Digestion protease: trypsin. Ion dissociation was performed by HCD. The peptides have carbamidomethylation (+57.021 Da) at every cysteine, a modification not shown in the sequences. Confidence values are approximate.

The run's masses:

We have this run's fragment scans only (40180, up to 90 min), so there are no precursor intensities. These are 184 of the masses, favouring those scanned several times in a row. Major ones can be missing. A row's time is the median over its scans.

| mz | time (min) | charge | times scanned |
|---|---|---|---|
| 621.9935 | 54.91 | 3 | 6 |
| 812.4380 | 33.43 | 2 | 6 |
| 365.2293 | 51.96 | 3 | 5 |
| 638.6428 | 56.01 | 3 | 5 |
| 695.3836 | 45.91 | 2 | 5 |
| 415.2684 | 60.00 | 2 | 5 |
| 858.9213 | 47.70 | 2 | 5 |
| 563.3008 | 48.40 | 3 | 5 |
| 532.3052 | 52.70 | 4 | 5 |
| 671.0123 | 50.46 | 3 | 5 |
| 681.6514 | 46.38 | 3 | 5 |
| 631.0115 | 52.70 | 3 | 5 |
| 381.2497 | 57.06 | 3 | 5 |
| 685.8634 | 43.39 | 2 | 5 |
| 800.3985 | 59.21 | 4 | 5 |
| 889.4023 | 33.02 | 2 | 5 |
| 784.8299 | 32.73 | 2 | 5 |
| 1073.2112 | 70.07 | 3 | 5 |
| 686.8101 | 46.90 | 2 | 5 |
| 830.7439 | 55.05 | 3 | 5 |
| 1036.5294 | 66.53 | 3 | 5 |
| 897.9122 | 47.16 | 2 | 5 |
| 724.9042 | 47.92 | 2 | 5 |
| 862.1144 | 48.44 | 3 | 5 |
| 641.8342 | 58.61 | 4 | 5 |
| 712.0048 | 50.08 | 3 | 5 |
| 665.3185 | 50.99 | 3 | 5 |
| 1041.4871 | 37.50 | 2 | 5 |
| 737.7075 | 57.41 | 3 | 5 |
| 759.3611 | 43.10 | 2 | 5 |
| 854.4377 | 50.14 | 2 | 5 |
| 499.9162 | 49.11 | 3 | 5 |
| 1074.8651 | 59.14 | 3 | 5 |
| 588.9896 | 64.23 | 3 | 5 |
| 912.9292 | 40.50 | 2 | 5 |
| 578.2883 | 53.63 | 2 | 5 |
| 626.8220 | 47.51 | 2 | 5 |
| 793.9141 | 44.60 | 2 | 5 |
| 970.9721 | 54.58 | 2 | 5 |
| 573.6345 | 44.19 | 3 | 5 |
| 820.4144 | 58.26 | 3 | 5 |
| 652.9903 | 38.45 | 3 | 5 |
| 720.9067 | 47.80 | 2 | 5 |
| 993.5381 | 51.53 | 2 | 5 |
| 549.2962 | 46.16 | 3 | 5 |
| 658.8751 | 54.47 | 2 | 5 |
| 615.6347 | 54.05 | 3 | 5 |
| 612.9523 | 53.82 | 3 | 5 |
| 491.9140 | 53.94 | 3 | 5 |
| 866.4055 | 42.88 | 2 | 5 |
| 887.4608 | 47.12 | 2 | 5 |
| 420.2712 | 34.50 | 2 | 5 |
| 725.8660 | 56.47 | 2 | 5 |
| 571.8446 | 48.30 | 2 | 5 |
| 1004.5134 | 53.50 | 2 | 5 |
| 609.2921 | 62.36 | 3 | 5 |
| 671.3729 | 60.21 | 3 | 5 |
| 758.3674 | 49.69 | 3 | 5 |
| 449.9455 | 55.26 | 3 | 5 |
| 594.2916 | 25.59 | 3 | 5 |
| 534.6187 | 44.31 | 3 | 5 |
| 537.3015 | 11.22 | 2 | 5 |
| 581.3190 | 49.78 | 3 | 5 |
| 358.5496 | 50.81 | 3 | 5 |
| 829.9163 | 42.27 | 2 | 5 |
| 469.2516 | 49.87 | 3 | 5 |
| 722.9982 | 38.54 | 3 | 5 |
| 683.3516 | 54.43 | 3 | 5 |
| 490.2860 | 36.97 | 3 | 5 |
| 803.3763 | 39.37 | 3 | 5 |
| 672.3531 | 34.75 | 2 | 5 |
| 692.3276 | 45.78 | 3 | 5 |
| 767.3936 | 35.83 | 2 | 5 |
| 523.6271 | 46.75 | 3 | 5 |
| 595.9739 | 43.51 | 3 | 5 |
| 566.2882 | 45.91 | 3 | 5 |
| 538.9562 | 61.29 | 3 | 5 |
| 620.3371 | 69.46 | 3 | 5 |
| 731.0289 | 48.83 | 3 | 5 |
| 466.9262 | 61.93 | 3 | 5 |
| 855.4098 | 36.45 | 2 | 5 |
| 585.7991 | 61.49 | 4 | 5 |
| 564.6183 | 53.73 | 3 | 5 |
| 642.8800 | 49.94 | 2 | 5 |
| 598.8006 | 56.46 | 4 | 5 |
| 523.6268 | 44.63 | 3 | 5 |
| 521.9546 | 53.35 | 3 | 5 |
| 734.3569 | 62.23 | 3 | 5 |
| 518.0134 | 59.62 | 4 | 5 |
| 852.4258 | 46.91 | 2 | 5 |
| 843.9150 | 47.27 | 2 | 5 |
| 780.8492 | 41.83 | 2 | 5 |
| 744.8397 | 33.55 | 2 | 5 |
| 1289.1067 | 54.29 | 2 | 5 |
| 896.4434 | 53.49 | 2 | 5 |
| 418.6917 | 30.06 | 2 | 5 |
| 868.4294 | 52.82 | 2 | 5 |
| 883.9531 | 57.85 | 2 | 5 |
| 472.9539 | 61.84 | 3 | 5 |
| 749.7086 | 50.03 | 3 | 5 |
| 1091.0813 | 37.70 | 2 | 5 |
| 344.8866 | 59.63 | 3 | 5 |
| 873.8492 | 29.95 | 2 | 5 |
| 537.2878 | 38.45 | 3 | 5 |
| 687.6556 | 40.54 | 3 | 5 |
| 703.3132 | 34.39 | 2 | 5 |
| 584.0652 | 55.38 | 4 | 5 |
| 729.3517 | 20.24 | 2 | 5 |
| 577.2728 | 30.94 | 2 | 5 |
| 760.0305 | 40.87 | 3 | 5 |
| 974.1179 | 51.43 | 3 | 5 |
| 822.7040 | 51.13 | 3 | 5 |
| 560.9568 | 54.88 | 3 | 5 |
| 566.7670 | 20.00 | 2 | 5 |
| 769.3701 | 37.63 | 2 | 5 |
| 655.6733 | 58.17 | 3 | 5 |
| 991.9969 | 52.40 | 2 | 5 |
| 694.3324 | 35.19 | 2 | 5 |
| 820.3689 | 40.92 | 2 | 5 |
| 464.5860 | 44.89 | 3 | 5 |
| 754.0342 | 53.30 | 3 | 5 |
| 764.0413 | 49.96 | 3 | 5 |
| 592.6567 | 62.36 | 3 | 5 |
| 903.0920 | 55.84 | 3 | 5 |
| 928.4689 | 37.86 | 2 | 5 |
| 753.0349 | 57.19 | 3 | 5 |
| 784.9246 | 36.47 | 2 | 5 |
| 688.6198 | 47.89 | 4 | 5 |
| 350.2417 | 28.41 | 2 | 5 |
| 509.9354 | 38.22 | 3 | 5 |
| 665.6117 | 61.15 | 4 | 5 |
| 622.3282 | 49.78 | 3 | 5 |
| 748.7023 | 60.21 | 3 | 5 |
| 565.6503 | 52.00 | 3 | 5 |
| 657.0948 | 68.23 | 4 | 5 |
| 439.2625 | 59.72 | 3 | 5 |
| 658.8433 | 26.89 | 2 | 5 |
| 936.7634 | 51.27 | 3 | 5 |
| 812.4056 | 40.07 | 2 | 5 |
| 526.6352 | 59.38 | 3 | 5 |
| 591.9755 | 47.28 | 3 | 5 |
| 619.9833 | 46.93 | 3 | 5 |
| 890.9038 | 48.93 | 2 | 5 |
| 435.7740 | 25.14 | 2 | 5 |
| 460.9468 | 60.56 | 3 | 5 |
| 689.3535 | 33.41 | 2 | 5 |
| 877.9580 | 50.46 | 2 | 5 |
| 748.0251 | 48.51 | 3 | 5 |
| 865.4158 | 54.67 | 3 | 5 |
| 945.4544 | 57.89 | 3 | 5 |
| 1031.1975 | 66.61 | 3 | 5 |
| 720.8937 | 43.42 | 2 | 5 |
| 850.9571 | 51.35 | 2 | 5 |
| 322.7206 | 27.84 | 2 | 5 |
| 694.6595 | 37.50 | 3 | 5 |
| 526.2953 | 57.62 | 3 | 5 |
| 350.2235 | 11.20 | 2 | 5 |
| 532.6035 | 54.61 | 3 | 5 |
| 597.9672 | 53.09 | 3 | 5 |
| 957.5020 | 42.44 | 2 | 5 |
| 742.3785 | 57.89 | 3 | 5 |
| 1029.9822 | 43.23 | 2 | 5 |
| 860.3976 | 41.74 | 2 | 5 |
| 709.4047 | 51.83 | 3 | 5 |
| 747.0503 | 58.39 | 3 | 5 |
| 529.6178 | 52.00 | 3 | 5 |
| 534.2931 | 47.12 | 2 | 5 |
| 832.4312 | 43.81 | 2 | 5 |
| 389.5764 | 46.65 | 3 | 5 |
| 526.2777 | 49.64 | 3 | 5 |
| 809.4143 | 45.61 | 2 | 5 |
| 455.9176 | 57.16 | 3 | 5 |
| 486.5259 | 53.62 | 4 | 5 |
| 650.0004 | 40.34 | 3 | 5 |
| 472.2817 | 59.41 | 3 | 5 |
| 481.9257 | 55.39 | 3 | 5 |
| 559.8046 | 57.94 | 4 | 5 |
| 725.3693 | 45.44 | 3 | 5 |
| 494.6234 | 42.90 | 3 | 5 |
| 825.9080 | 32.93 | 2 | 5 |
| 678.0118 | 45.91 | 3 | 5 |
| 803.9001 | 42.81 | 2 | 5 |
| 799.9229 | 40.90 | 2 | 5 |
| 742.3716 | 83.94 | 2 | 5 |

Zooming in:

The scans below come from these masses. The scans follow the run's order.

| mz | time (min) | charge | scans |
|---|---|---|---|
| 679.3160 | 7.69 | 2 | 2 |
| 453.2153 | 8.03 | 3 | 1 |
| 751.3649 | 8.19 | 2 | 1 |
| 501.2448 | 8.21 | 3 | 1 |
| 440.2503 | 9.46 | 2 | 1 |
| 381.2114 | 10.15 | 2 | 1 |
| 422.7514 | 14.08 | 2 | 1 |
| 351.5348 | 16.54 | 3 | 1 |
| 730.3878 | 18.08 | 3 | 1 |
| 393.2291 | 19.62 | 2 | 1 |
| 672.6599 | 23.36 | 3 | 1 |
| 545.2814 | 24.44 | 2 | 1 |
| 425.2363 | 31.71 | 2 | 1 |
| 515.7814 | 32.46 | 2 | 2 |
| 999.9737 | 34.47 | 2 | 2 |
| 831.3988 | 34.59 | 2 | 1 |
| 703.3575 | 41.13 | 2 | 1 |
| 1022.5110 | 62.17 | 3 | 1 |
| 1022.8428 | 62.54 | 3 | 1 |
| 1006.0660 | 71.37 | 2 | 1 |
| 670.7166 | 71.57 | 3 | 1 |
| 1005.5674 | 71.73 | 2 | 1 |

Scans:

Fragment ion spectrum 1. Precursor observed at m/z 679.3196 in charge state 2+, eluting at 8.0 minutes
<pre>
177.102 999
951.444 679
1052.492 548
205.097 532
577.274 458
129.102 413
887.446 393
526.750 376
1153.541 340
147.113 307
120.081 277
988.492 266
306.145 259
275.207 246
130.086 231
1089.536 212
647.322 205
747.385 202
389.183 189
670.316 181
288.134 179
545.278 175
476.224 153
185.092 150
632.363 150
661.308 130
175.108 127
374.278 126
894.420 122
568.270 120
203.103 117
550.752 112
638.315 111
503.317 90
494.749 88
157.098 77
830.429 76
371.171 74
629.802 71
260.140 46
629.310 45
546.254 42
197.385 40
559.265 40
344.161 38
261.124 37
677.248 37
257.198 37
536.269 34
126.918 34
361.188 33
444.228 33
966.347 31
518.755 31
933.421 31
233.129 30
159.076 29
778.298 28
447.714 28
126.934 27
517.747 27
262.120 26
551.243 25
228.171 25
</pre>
First choice: GFTTGM[Oxidation]DEEVKK [0.99]
Interpreted peaks: 177.102 = a2, 951.444 = y8, 1052.492 = y9, 205.097 = b2, 577.274 = y10 2+, 129.102 = y1-H2O, 887.446 = y8-CH4SO, 526.750 = y9 2+, 1153.541 = y10, 147.113 = y1, 120.081 = imm F, 988.492 = y9-CH4SO, 306.145 = b3, 275.207 = y2, 130.086 = y1-NH3, 1089.536 = y10-CH4SO, 647.322 = p-CH4SO 2+, 747.385 = y6, 389.183 = b4-H2O, 670.316 = p-H2O 2+, 288.134 = b3-H2O, 545.278 = y10-CH4SO 2+, 476.224 = y8 2+, 185.092 = internal TT-H2O, 632.363 = y5, 175.108 = internal TT-CO, 374.278 = y3, 894.420 = y7, 568.270 = y10-H2O 2+, 203.103 = internal TT, 503.317 = y4, 494.749 = y9-CH4SO 2+, 830.429 = y7-CH4SO, 257.198 = y2-H2O, 444.228 = y8-CH4SO 2+, 966.347 = b9-H2O, 159.076 = internal TG, 447.714 = y7 2+, 517.747 = y9-H2O 2+, 228.171 = internal VK

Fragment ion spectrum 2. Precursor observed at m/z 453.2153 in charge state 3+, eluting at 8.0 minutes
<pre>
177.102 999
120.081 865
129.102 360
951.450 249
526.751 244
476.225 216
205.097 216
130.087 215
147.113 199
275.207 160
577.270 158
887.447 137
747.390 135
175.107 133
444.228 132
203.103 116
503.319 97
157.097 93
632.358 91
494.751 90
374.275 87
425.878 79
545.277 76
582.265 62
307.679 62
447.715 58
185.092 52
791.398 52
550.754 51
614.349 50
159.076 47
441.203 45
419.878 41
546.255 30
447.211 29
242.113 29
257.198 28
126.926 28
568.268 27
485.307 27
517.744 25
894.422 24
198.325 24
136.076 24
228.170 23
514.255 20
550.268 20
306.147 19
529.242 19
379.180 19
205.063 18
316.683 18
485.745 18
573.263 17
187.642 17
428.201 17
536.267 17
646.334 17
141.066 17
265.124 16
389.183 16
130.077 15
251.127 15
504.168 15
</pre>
Same neutral mass as scan 1, in a different charge state and at about the same time. Recurring here: that scan's y5, y6, y7, y7 2+, y8, y8 2+, y9 2+ and y10 2+.
First choice: GFTTGM[Oxidation]DEEVKK [0.99]
Interpreted peaks: 177.102 = a2, 120.081 = imm F, 129.102 = y1-H2O, 951.450 = y8, 526.751 = y9 2+, 476.225 = y8 2+, 205.097 = b2, 130.087 = y1-NH3, 147.113 = y1, 275.207 = y2, 577.270 = y10 2+, 887.447 = y8-CH4SO, 747.390 = y6, 175.107 = internal TT-CO, 444.228 = y8-CH4SO 2+, 203.103 = internal TT, 503.319 = y4, 632.358 = y5, 494.751 = y9-CH4SO 2+, 374.275 = y3, 545.277 = y10-CH4SO 2+, 307.679 = y5-H2O 2+, 447.715 = y7 2+, 185.092 = internal TT-H2O, 614.349 = y5-H2O, 159.076 = internal TG, 447.211 = p-H2O 3+, 257.198 = y2-H2O, 568.268 = y10-H2O 2+, 485.307 = y4-H2O, 517.744 = y9-H2O 2+, 894.422 = y7, 228.170 = internal VK, 306.147 = b3, 205.063 = internal GM[Oxidation], 316.683 = y5 2+, 187.642 = y3 2+, 141.066 = internal TG-H2O, 389.183 = b4-H2O

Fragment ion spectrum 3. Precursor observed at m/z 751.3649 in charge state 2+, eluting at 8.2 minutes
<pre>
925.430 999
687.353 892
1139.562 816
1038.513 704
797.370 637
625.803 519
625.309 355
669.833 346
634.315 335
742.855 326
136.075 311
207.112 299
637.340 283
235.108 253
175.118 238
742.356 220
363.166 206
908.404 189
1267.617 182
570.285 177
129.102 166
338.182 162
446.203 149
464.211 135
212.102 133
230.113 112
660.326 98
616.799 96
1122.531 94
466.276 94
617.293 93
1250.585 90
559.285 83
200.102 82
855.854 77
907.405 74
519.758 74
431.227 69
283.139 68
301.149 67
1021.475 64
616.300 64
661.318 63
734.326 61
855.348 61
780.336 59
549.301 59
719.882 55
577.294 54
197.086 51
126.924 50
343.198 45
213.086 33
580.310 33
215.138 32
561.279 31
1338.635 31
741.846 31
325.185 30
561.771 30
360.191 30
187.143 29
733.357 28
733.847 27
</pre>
First choice: YAQTLQCGNKYR [0.99]
Interpreted peaks: 925.430 = y7, 687.353 = b6-H2O, 1139.562 = y9, 1038.513 = y8, 797.370 = y6, 625.803 = y10-NH3 2+, 625.309 = y10-H2O 2+, 669.833 = y11 2+, 634.315 = y10 2+, 742.855 = p-NH3 2+, 136.075 = imm Y, 207.112 = a2, 637.340 = y5, 235.108 = b2, 175.118 = y1, 742.356 = p-H2O 2+, 363.166 = b3, 908.404 = y7-NH3, 1267.617 = y10, 570.285 = y9 2+, 338.182 = y2, 446.203 = b4-H2O, 464.211 = b4, 212.102 = internal QT-H2O, 230.113 = internal QT, 1122.531 = y9-NH3, 466.276 = y3, 1250.585 = y10-NH3, 559.285 = b5-H2O, 200.102 = internal AQ, 519.758 = y8 2+, 283.139 = internal AQT-H2O, 301.149 = internal AQT, 1021.475 = y8-NH3, 661.318 = y11-NH3 2+, 780.336 = y6-NH3, 549.301 = a5, 577.294 = b5, 343.198 = internal QTL, 215.138 = internal TL, 561.279 = y9-H2O 2+, 325.185 = internal QTL-H2O, 561.771 = y9-NH3 2+, 187.143 = internal TL-CO

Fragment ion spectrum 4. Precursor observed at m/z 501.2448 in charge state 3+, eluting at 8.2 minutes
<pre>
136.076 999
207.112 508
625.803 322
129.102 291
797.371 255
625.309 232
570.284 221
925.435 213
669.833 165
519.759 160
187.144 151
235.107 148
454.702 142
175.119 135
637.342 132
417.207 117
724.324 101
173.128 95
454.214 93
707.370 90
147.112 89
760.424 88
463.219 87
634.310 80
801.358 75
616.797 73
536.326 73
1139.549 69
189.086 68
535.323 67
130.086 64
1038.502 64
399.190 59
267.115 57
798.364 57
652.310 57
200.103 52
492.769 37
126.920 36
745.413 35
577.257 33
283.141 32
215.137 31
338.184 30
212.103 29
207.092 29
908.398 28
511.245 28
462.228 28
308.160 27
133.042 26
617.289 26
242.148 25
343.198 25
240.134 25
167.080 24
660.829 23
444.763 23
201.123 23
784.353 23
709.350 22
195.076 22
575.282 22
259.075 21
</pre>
Same neutral mass as scan 3, in a different charge state and at about the same time. Shared peaks include that scan's y6, y7, y8, y8 2+, y9, y9 2+, y10 2+ and y11 2+.
First choice: YAQTLQCGNKYR [0.99]
Interpreted peaks: 136.076 = imm Y, 207.112 = a2, 625.803 = y10-NH3 2+, 797.371 = y6, 625.309 = y10-H2O 2+, 570.284 = y9 2+, 925.435 = y7, 669.833 = y11 2+, 519.759 = y8 2+, 187.144 = internal TL-CO, 235.107 = b2, 454.702 = y7-NH3 2+, 175.119 = y1, 637.342 = y5, 463.219 = y7 2+, 634.310 = y10 2+, 1139.549 = y9, 1038.502 = y8, 399.190 = y6 2+, 200.103 = internal AQ, 215.137 = internal TL, 338.184 = y2, 908.398 = y7-NH3, 511.245 = y8-NH3 2+, 133.042 = imm C(cam), 242.148 = internal LQ, 343.198 = internal QTL, 660.829 = y11-H2O 2+

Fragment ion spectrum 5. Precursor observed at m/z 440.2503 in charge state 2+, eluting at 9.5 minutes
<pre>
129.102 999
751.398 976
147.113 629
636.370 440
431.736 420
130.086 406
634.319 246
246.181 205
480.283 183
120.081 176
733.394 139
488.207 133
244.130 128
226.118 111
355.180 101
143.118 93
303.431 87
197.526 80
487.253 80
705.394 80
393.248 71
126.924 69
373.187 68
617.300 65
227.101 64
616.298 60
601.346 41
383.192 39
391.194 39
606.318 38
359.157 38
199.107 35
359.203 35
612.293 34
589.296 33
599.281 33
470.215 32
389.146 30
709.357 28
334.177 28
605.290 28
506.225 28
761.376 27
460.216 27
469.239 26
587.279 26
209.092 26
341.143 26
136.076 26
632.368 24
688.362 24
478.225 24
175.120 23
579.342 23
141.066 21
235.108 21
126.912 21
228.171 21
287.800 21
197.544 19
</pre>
First choice: KDGVSFVK [0.99]
Interpreted peaks: 129.102 = y1-H2O, 751.398 = y7, 147.113 = y1, 636.370 = y6, 431.736 = p-NH3 2+, 130.086 = y1-NH3, 634.319 = b6, 246.181 = y2, 480.283 = y4, 120.081 = imm F, 733.394 = b7, 244.130 = b2, 226.118 = b2-H2O, 487.253 = b5, 705.394 = a7, 393.248 = y3, 617.300 = b6-NH3, 227.101 = b2-NH3, 616.298 = b6-H2O, 383.192 = b4-NH3, 359.157 = internal DGVS, 470.215 = b5-NH3, 334.177 = internal VSF, 469.239 = b5-H2O, 579.342 = y5, 235.108 = internal SF, 228.171 = y2-H2O

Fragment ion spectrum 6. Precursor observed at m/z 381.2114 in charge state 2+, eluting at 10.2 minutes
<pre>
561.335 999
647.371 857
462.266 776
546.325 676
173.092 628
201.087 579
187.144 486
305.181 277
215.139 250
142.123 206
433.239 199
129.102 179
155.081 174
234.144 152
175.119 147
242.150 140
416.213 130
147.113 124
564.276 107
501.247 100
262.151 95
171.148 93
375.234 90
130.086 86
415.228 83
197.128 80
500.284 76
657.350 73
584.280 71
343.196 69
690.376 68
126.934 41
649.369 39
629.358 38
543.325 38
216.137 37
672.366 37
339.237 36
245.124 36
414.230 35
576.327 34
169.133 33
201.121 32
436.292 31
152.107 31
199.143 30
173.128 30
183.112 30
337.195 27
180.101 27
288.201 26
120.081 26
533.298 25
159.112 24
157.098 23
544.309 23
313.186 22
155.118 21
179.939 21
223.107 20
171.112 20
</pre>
First choice: AEVSLSR [0.99]
Interpreted peaks: 561.335 = y5, 462.266 = y4, 173.092 = a2, 201.087 = b2, 175.119 = y1, 262.151 = y2, 375.234 = y3, 690.376 = y6, 543.325 = y5-H2O, 672.366 = y6-H2O, 245.124 = y2-NH3, 544.309 = y5-NH3

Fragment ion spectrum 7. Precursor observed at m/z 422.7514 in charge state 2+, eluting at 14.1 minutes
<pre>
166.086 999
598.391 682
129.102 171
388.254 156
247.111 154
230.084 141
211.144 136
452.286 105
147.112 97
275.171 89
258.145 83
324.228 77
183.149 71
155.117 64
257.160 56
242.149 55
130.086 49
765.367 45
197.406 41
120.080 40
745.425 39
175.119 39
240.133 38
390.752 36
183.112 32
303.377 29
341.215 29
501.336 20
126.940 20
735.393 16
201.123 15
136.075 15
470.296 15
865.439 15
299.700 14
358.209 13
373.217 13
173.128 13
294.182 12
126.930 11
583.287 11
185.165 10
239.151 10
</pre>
First choice: VM[Oxidation]PIIQK [0.99]
Interpreted peaks: 598.391 = y5, 129.102 = y1-H2O, 388.254 = y3, 247.111 = b2, 452.286 = internal PIIQ, 147.112 = y1, 275.171 = y2, 258.145 = y2-NH3, 324.228 = internal PII, 257.160 = y2-H2O, 130.086 = y1-NH3, 745.425 = y6, 390.752 = p-CH4SO 2+, 183.112 = b2-CH4SO, 341.215 = y6-CH4SO 2+, 501.336 = y4, 299.700 = y5 2+, 373.217 = y6 2+

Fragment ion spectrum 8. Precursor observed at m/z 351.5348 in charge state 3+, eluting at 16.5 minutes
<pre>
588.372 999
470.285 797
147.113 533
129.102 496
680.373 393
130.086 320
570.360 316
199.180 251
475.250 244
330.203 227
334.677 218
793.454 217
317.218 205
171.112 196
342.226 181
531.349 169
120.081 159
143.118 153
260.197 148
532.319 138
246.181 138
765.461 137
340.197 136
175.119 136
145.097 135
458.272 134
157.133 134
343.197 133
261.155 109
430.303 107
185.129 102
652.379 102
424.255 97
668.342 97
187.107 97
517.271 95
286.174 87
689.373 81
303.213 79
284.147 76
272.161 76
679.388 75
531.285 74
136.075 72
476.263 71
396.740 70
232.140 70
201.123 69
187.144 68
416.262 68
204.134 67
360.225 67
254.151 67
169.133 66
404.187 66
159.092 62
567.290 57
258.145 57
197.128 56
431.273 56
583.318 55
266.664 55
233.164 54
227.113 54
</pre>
First choice: M[Oxidation]LLFTQKR [0.90]
Interpreted peaks: 330.203 = p-CH4SO 3+, 120.081 = imm F, 532.319 = y4, 340.197 = y5 2+, 175.119 = y1, 303.213 = y2, 679.388 = y5, 396.740 = y6 2+, 197.128 = b2-CH4SO, 431.273 = y3, 266.664 = y4 2+

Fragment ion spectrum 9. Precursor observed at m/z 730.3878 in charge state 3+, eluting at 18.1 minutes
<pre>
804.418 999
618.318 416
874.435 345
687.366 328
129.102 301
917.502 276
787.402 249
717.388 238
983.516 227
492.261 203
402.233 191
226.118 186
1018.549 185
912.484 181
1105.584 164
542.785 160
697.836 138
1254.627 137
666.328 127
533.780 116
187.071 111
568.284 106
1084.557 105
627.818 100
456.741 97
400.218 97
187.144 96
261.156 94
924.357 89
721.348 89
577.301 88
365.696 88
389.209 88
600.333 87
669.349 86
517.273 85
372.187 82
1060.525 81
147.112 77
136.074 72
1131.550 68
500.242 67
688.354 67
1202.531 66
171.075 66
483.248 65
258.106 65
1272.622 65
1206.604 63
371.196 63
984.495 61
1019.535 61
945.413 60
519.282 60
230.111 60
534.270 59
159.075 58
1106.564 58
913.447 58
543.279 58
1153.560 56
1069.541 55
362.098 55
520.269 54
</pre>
First choice: KLEQTSPQATSTISVTQQNK [0.99]
Interpreted peaks: 804.418 = y7, 618.318 = y5, 687.366 = b6, 129.102 = y1-H2O, 917.502 = y8, 787.402 = y7-NH3, 717.388 = y6, 983.516 = b9, 492.261 = b9 2+, 226.118 = internal PQ, 1018.549 = y9, 912.484 = b8, 1105.584 = y10, 542.785 = b10 2+, 1254.627 = b12-H2O, 533.780 = b10-H2O 2+, 1084.557 = b10, 627.818 = b12-H2O 2+, 456.741 = b8 2+, 261.156 = y2, 577.301 = b11-H2O 2+, 389.209 = y3, 600.333 = b5, 669.349 = b6-H2O, 517.273 = y4, 372.187 = y3-NH3, 147.112 = y1, 500.242 = y4-NH3, 483.248 = b9-H2O 2+, 258.106 = internal EQ, 1272.622 = b12, 230.111 = internal QT, 534.270 = b10-NH3 2+

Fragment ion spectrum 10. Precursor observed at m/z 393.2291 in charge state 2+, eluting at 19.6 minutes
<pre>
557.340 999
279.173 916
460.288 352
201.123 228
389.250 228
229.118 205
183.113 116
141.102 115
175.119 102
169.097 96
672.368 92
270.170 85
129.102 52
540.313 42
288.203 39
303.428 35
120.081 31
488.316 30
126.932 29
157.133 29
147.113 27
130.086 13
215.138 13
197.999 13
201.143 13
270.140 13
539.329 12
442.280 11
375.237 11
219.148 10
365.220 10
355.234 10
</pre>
First choice: IDPATLR [0.99]
Interpreted peaks: 557.340 = y5, 279.173 = y5 2+, 460.288 = y4, 201.123 = a2, 389.250 = y3, 229.118 = b2, 141.102 = internal PA-CO, 175.119 = y1, 169.097 = internal PA, 672.368 = y6, 270.170 = y5-H2O 2+, 540.313 = y5-NH3, 288.203 = y2, 215.138 = internal TL, 539.329 = y5-H2O, 442.280 = y4-H2O

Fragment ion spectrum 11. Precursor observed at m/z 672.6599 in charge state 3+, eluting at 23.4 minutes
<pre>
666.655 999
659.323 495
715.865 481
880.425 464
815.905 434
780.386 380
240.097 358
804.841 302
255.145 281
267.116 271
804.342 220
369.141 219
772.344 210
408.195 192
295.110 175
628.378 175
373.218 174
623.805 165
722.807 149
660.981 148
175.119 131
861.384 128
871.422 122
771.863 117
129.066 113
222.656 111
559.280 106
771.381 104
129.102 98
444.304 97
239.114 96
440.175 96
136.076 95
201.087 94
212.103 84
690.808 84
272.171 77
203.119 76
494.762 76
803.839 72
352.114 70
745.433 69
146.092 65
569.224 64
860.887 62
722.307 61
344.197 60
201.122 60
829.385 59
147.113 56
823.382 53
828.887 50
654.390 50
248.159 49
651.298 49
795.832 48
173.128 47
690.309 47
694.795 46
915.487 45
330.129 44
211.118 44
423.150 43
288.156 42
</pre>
First choice: QQEAELAEEQDSVDRIR [0.99]
Interpreted peaks: 666.655 = p-H2O 3+, 659.323 = y11 2+, 715.865 = y12 2+, 880.425 = y15 2+, 815.905 = y14 2+, 780.386 = y13 2+, 240.097 = b2-NH3, 369.141 = b3-NH3, 373.218 = y6 2+, 623.805 = y10 2+, 175.119 = y1, 871.422 = y15-H2O 2+, 222.656 = y3 2+, 559.280 = y9 2+, 771.381 = y13-H2O 2+, 444.304 = y3, 239.114 = b2-H2O, 440.175 = b4-NH3, 201.087 = internal EA, 494.762 = y8 2+, 745.433 = y6, 569.224 = b5-NH3, 330.129 = internal EAE

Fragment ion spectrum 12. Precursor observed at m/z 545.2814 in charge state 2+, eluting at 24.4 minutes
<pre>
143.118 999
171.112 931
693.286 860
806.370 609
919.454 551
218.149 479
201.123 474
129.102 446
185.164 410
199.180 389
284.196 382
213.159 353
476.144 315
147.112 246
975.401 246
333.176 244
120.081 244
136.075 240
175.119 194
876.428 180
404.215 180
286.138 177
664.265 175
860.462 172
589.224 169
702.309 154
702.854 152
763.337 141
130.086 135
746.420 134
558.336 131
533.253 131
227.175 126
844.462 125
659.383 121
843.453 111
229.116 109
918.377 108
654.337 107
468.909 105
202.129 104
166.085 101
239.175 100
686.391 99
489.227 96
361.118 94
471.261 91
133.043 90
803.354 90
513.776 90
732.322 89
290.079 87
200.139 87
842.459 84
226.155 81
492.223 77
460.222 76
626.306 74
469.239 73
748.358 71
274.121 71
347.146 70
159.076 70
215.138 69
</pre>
First choice: AVLLCEAN[Deamidated]AK [0.99]
Interpreted peaks: 143.118 = a2, 171.112 = b2, 693.286 = y6, 806.370 = y7, 919.454 = y8, 218.149 = y2, 201.123 = y2-NH3, 129.102 = y1-H2O, 185.164 = internal VL-CO, 199.180 = internal LL-CO, 284.196 = b3, 213.159 = internal VL, 476.144 = internal CEAN[Deamidated], 147.112 = y1, 333.176 = y3, 404.215 = y4, 130.086 = y1-NH3, 533.253 = y5, 227.175 = internal LL, 361.118 = internal CEA, 133.043 = imm C(cam), 290.079 = internal CE, 200.139 = y2-H2O, 274.121 = internal LC, 347.146 = y6 2+

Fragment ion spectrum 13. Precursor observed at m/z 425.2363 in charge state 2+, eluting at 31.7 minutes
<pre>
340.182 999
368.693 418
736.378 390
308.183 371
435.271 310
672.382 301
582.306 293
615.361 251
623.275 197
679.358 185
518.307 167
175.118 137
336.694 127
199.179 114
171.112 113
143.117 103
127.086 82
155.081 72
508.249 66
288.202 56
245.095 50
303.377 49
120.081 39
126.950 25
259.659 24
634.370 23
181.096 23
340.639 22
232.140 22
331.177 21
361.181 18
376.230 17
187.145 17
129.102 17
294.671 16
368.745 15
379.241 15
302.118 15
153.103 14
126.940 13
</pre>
First choice: LGPM[Oxidation]FLR [0.99]
Interpreted peaks: 340.182 = y5 2+, 368.693 = y6 2+, 736.378 = y6, 308.183 = y5-CH4SO 2+, 435.271 = y3, 672.382 = y6-CH4SO, 582.306 = y4, 615.361 = y5-CH4SO, 679.358 = y5, 518.307 = y4-CH4SO, 175.118 = y1, 336.694 = y6-CH4SO 2+, 171.112 = b2, 143.117 = a2, 127.086 = internal GP-CO, 155.081 = internal GP, 288.202 = y2, 245.095 = internal PM[Oxidation], 120.081 = imm F, 302.118 = internal GPM[Oxidation], 153.103 = b2-H2O

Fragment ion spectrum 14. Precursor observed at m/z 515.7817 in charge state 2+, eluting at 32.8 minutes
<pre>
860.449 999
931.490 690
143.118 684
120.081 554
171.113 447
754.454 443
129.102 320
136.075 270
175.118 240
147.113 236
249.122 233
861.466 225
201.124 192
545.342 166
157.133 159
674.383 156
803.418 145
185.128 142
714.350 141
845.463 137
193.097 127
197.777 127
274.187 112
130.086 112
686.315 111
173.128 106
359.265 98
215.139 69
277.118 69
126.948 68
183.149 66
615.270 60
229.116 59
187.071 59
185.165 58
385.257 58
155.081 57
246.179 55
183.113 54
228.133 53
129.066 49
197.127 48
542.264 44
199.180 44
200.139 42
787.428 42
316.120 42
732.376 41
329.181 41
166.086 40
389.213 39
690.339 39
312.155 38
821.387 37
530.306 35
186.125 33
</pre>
First choice: VAGEEWLVK [0.99]
Interpreted peaks: 860.449 = y7, 931.490 = y8, 143.118 = a2, 171.113 = b2, 129.102 = y1-H2O, 147.113 = y1, 545.342 = y4, 674.383 = y5, 803.418 = y6, 130.086 = y1-NH3, 359.265 = y3, 187.071 = internal GE, 246.179 = y2, 228.133 = b3, 129.066 = internal AG, 200.139 = a3, 329.181 = y5-NH3 2+

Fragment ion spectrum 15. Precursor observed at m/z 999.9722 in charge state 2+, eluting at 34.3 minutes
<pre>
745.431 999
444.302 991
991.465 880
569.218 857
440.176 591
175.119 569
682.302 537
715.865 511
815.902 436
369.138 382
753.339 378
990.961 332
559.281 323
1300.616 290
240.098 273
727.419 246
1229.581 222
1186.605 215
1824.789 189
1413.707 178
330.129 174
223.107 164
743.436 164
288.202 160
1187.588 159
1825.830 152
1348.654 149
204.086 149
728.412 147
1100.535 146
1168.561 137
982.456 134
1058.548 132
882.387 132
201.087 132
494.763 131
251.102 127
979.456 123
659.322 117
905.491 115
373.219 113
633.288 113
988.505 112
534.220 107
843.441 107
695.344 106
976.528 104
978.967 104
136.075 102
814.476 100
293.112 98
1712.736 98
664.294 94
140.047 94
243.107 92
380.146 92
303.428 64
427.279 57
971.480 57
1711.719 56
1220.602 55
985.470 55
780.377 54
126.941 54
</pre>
Relative to scan 11, this peptide measures about 17.03 Da lighter. The peaks in common include scan 11's y3, y6, y8 2+, y9 2+, y11 2+, y12 2+, y13 2+ and y14 2+.
First choice: [Gln->pyro-Glu]-QQEAELAEEQDSVDRIR [0.99]
Interpreted peaks: 745.431 = y6, 444.302 = y3, 991.465 = p-NH3 2+, 569.218 = b5, 440.176 = b4, 175.119 = y1, 682.302 = b6, 715.865 = y12 2+, 815.902 = y14 2+, 369.138 = b3, 753.339 = b7, 990.961 = p-H2O 2+, 559.281 = y9 2+, 1300.616 = y11-NH3, 240.098 = b2, 727.419 = y6-H2O, 1229.581 = y10-NH3, 1413.707 = y12-NH3, 330.129 = internal EAE, 288.202 = y2, 728.412 = y6-NH3, 1100.535 = y9-NH3, 882.387 = b8, 201.087 = internal EA, 494.763 = y8 2+, 659.322 = y11 2+, 988.505 = y8, 843.441 = y7-NH3, 1712.736 = b15 13C, 664.294 = b6-H2O, 427.279 = y3-NH3, 971.480 = y8-NH3, 1711.719 = b15, 780.377 = y13 2+

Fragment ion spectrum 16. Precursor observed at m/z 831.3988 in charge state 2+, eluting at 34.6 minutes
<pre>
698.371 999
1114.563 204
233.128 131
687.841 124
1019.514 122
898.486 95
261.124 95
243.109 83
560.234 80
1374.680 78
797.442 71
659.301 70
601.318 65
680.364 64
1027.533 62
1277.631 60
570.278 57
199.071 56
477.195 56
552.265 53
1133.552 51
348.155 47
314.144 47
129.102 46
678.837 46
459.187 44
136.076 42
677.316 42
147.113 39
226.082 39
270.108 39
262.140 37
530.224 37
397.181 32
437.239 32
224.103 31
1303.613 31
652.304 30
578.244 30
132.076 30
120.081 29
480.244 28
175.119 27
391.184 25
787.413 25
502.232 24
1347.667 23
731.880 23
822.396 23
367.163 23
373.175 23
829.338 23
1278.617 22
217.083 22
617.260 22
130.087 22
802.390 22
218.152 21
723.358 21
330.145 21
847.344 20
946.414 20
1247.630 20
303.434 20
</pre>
First choice: ESAPYSETVPPLEDK [0.99]
Interpreted peaks: 698.371 = y6, 1114.563 = y10, 233.128 = internal PY-CO, 687.841 = y12 2+, 898.486 = y8, 261.124 = internal PY, 1374.680 = y12, 797.442 = y7, 601.318 = y5, 680.364 = y6-H2O, 1027.533 = y9, 1277.631 = y11, 199.071 = b2-H2O, 477.195 = internal PYSE, 552.265 = internal PPLED, 348.155 = internal PYS, 129.102 = y1-H2O, 678.837 = y12-H2O 2+, 136.076 = imm Y, 677.316 = internal PYSETV, 147.113 = y1, 270.108 = b3-H2O, 262.140 = y2, 530.224 = b5-H2O, 437.239 = internal PPLE, 578.244 = internal PYSET, 391.184 = y3, 822.396 = p-H2O 2+, 367.163 = b4-H2O, 373.175 = y3-H2O, 217.083 = b2, 617.260 = b6-H2O, 130.087 = y1-NH3, 723.358 = y13 2+, 330.145 = internal PYS-H2O, 847.344 = b8-H2O, 946.414 = b9-H2O

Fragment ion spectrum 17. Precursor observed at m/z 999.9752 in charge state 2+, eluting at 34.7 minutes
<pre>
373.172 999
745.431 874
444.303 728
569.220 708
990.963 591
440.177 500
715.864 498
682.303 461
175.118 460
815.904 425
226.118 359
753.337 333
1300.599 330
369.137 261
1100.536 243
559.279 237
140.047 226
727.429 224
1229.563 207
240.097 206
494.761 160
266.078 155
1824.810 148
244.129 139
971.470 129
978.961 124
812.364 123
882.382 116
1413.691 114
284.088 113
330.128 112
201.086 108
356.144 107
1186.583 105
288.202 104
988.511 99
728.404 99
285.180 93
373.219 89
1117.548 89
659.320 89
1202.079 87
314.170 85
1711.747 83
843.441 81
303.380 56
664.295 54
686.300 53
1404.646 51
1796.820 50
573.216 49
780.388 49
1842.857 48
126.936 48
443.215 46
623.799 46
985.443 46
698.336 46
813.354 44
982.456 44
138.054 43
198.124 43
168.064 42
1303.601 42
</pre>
Same precursor as scan 15 and at about the same time. Shared peaks include scan 15's y6, y8, y8 2+, y9 2+, y11 2+, y12 2+, y13 2+ and y14 2+.
First choice: [Gln->pyro-Glu]-QQEAELAEEQDSVDRIR [0.99]
Interpreted peaks: 745.431 = y6, 444.303 = y3, 569.220 = b5, 990.963 = p-H2O 2+, 440.177 = b4, 715.864 = y12 2+, 682.303 = b6, 175.118 = y1, 815.904 = y14 2+, 753.337 = b7, 1300.599 = y11-NH3, 369.137 = b3, 1100.536 = y9-NH3, 559.279 = y9 2+, 1229.563 = y10-NH3, 240.097 = b2, 494.761 = y8 2+, 1824.810 = b16, 882.382 = b8, 1413.691 = y12-NH3, 330.128 = internal EAE, 201.086 = internal EA, 288.202 = y2, 988.511 = y8, 728.404 = y6-NH3, 1117.548 = y9, 659.320 = y11 2+, 314.170 = internal AEL, 1711.747 = b15, 664.295 = b6-H2O, 1796.820 = a16, 780.388 = y13 2+, 443.215 = internal EAEL, 623.799 = y10 2+

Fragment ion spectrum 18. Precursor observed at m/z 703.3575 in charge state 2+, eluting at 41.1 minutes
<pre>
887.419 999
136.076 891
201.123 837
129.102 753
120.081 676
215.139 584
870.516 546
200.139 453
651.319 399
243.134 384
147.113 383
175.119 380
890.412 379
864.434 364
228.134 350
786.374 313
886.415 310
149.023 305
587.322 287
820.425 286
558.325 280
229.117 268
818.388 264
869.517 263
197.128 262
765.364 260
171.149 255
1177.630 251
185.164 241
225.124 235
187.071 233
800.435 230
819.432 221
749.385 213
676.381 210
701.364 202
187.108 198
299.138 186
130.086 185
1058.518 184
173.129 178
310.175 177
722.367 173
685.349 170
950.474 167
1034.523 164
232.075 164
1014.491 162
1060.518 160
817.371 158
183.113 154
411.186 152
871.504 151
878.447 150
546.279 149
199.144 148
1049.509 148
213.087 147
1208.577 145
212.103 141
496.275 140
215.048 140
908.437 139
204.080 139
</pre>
First choice: ELEGIVNPIM[Oxidation]M[Oxidation]K [0.99]
Interpreted peaks: 129.102 = y1-H2O, 215.139 = a2, 651.319 = y5, 243.134 = b2, 147.113 = y1, 864.434 = y7, 587.322 = y5-CH4SO, 765.364 = y6, 225.124 = b2-H2O, 800.435 = y7-CH4SO, 701.364 = y6-CH4SO, 130.086 = y1-NH3, 411.186 = b4-H2O

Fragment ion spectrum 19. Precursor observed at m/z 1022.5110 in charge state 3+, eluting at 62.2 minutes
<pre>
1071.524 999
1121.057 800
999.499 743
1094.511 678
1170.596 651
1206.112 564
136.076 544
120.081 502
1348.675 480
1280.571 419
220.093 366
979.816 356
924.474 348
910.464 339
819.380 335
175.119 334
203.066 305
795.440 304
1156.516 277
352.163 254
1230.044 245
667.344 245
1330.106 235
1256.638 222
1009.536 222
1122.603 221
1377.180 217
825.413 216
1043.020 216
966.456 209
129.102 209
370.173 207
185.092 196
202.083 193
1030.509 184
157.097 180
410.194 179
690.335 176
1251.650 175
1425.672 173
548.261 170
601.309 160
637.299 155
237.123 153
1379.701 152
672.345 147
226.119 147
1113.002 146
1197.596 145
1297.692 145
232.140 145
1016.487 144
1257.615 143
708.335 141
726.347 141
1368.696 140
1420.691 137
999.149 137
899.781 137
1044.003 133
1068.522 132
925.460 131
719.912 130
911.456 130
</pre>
First choice: AGPSGPSTAVVGSPQETYQELVDKSEYLR [0.99]
Interpreted peaks: 1071.524 = y18 2+, 1121.057 = y19 2+, 999.499 = y16 2+, 1170.596 = y20 2+, 1206.112 = y21 2+, 136.076 = imm Y, 1348.675 = y24 2+, 979.816 = y27 3+, 924.474 = b11, 910.464 = y7, 175.119 = y1, 795.440 = y6, 352.163 = b5-H2O, 667.344 = y5, 1256.638 = y22 2+, 1009.536 = y8, 1122.603 = y9, 1377.180 = y25 2+, 825.413 = b10, 1043.020 = y17 2+, 129.102 = internal VG-CO, 370.173 = b5, 185.092 = internal PS, 157.097 = internal VG, 1251.650 = y10, 637.299 = b8-H2O, 1379.701 = y11, 226.119 = b3, 1197.596 = y21-NH3 2+, 1016.487 = p-H2O 3+, 708.335 = b9-H2O, 726.347 = b9, 1368.696 = y25-NH3 2+, 1420.691 = y26 2+, 1068.522 = b13

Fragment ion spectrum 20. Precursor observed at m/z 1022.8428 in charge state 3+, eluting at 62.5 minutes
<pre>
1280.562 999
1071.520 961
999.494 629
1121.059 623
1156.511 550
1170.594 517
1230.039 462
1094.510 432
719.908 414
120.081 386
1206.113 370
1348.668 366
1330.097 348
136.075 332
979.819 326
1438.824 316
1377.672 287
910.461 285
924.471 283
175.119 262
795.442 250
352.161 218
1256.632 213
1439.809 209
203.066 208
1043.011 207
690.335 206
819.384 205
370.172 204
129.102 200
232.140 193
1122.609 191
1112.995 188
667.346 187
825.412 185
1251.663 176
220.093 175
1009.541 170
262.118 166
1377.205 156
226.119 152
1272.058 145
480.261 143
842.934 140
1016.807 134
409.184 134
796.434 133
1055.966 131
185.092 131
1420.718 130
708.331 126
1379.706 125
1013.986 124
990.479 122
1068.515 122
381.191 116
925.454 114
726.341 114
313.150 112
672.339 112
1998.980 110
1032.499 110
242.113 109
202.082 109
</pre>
First choice: AGPSGPSTAVVGSPQETYQELVDKSEYLR at M+1 [0.99]
Interpreted peaks: 1071.520 = y18 2+, 999.494 = y16 2+, 1121.059 = y19 2+, 1170.594 = y20 2+, 1206.113 = y21 2+, 1348.668 = y24 2+, 136.075 = imm Y, 979.819 = y27 3+, 910.461 = y7, 924.471 = b11, 175.119 = y1, 795.442 = y6, 352.161 = b5-H2O, 1256.632 = y22 2+, 1043.011 = y17 2+, 370.172 = b5, 1122.609 = y9, 667.346 = y5, 825.412 = b10, 1251.663 = y10, 1009.541 = y8, 1377.205 = y25 2+, 226.119 = b3, 185.092 = internal PS, 1420.718 = y26 2+, 708.331 = b9-H2O, 1379.706 = y11, 990.479 = y16-H2O 2+, 1068.515 = b13, 726.341 = b9, 313.150 = b4, 242.113 = internal GPS

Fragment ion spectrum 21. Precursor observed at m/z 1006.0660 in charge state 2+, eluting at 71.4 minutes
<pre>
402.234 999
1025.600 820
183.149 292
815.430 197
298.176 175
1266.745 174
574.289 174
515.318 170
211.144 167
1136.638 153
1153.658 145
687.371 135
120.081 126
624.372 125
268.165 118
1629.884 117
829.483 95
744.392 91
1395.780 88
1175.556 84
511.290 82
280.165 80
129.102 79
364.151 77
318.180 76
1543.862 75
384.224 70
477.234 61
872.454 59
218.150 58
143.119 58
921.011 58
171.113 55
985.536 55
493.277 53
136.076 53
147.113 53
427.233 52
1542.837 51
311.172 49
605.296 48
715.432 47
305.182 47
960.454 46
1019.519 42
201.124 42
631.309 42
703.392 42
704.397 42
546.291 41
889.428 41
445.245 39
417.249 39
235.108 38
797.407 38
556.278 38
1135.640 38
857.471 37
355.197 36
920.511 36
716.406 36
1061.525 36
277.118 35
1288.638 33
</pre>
First choice: GIPISFELQPVNSIIPSAK at M+1 [0.99]
Interpreted peaks: 402.234 = y4, 1025.600 = y10, 183.149 = internal IP-CO, 298.176 = internal PIS, 1266.745 = y12, 574.289 = internal PISFE, 515.318 = y5, 211.144 = internal IP, 1136.638 = y11-NH3, 1153.658 = y11, 687.371 = internal PISFEL, 120.081 = imm F, 624.372 = internal PVNSII, 268.165 = b3, 1629.884 = y15, 829.483 = y8, 744.392 = b7, 1395.780 = y13, 511.290 = internal PVNSI, 280.165 = internal PIS-H2O, 129.102 = y1-H2O, 364.151 = internal SFE, 384.224 = y4-H2O, 477.234 = internal ISFE, 218.150 = y2, 143.119 = a2, 921.011 = y17 2+ 13C, 171.113 = b2, 985.536 = b9, 147.113 = y1, 1542.837 = y14, 311.172 = internal PVN, 715.432 = y7, 305.182 = y3, 201.124 = y2-NH3, 445.245 = internal PISF, 235.108 = internal SF, 1135.640 = y11-H2O, 857.471 = b8, 920.511 = y17 2+, 277.118 = internal FE

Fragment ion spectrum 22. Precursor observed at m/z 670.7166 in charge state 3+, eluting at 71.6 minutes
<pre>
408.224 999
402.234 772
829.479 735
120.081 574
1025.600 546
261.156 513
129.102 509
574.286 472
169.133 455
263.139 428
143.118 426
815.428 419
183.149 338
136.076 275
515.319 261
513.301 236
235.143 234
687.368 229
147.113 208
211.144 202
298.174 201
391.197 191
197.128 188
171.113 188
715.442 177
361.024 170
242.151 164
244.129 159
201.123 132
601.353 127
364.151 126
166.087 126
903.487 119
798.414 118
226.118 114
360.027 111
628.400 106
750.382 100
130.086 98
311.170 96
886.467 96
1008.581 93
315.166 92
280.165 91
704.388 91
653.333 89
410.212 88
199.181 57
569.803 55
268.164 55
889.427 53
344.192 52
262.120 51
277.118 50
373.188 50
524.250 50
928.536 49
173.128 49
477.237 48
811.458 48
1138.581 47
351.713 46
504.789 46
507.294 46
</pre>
First choice: GIPISFELQPVNSIIPSAK [0.99]
Interpreted peaks: 402.234 = y4, 829.479 = y8, 120.081 = imm F, 1025.600 = y10, 129.102 = y1-H2O, 574.286 = internal PISFE, 143.118 = a2, 515.319 = y5, 513.301 = y10 2+, 687.368 = internal PISFEL, 147.113 = y1, 298.174 = internal PIS, 171.113 = b2, 715.442 = y7, 201.123 = y2-NH3, 364.151 = internal SFE, 628.400 = y6, 130.086 = y1-NH3, 311.170 = internal PVN, 1008.581 = y10-NH3, 315.166 = internal NSI, 280.165 = internal PIS-H2O, 268.164 = b3, 928.536 = y9, 477.237 = internal ISFE, 811.458 = y8-H2O, 504.789 = y10-NH3 2+

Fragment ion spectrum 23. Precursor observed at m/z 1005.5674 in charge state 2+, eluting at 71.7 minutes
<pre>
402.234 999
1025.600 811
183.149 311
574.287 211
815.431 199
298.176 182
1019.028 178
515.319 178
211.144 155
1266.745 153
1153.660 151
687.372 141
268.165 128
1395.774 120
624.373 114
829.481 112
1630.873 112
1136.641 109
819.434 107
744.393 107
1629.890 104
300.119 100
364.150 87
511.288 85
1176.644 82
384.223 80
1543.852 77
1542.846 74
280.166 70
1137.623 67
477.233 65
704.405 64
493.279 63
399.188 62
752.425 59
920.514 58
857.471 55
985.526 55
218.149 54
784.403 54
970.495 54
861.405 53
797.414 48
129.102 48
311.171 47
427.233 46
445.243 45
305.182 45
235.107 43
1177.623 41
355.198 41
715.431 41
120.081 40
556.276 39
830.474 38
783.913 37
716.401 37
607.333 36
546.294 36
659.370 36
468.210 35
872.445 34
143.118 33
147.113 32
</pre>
The same neutral mass as scan 22, in a different charge state and at about the same time. The peaks in common include scan 22's b3, y1, y4, y5, y7, y8 and y10.
First choice: GIPISFELQPVNSIIPSAK [0.99]
Interpreted peaks: 402.234 = y4, 1025.600 = y10, 183.149 = internal IP-CO, 574.287 = internal PISFE, 815.431 = y15 2+, 298.176 = internal PIS, 515.319 = y5, 211.144 = internal IP, 1266.745 = y12, 1153.660 = y11, 687.372 = internal PISFEL, 268.165 = b3, 1395.774 = y13, 624.373 = internal PVNSII, 829.481 = y8, 1136.641 = y11-NH3, 744.393 = b7, 1629.890 = y15, 364.150 = internal SFE, 511.288 = internal PVNSI, 384.223 = y4-H2O, 1543.852 = y14 13C, 1542.846 = y14, 280.166 = internal PIS-H2O, 477.233 = internal ISFE, 920.514 = y17 2+, 857.471 = b8, 985.526 = b9, 218.149 = y2, 129.102 = y1-H2O, 311.171 = internal PVN, 445.243 = internal PISF, 305.182 = y3, 235.107 = internal SF, 715.431 = y7, 120.081 = imm F, 716.401 = a7, 143.118 = a2, 147.113 = y1

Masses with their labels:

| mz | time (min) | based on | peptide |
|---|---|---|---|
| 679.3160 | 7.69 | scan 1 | GFTTGM[Oxidation]DEEVKK |
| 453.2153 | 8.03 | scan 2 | GFTTGM[Oxidation]DEEVKK |
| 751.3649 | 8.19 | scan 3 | YAQTLQCGNKYR |
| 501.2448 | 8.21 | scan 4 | YAQTLQCGNKYR |
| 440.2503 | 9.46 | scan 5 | KDGVSFVK |
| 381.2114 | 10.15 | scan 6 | AEVSLSR |
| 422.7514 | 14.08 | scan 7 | VM[Oxidation]PIIQK |
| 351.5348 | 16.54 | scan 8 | M[Oxidation]LLFTQKR |
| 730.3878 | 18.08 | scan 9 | KLEQTSPQATSTISVTQQNK |
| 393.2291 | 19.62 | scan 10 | IDPATLR |
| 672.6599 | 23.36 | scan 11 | QQEAELAEEQDSVDRIR |
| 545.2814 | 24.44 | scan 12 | AVLLCEAN[Deamidated]AK |
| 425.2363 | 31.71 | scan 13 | LGPM[Oxidation]FLR |
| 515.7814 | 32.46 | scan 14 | VAGEEWLVK |
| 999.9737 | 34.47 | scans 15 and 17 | [Gln->pyro-Glu]-QQEAELAEEQDSVDRIR |
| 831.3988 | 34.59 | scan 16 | ESAPYSETVPPLEDK |
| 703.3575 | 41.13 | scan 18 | ELEGIVNPIM[Oxidation]M[Oxidation]K |
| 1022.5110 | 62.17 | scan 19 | AGPSGPSTAVVGSPQETYQELVDKSEYLR |
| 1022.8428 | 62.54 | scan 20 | AGPSGPSTAVVGSPQETYQELVDKSEYLR at M+1 |
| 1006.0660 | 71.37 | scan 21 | GIPISFELQPVNSIIPSAK at M+1 |
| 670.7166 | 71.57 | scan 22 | GIPISFELQPVNSIIPSAK |
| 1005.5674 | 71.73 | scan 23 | GIPISFELQPVNSIIPSAK |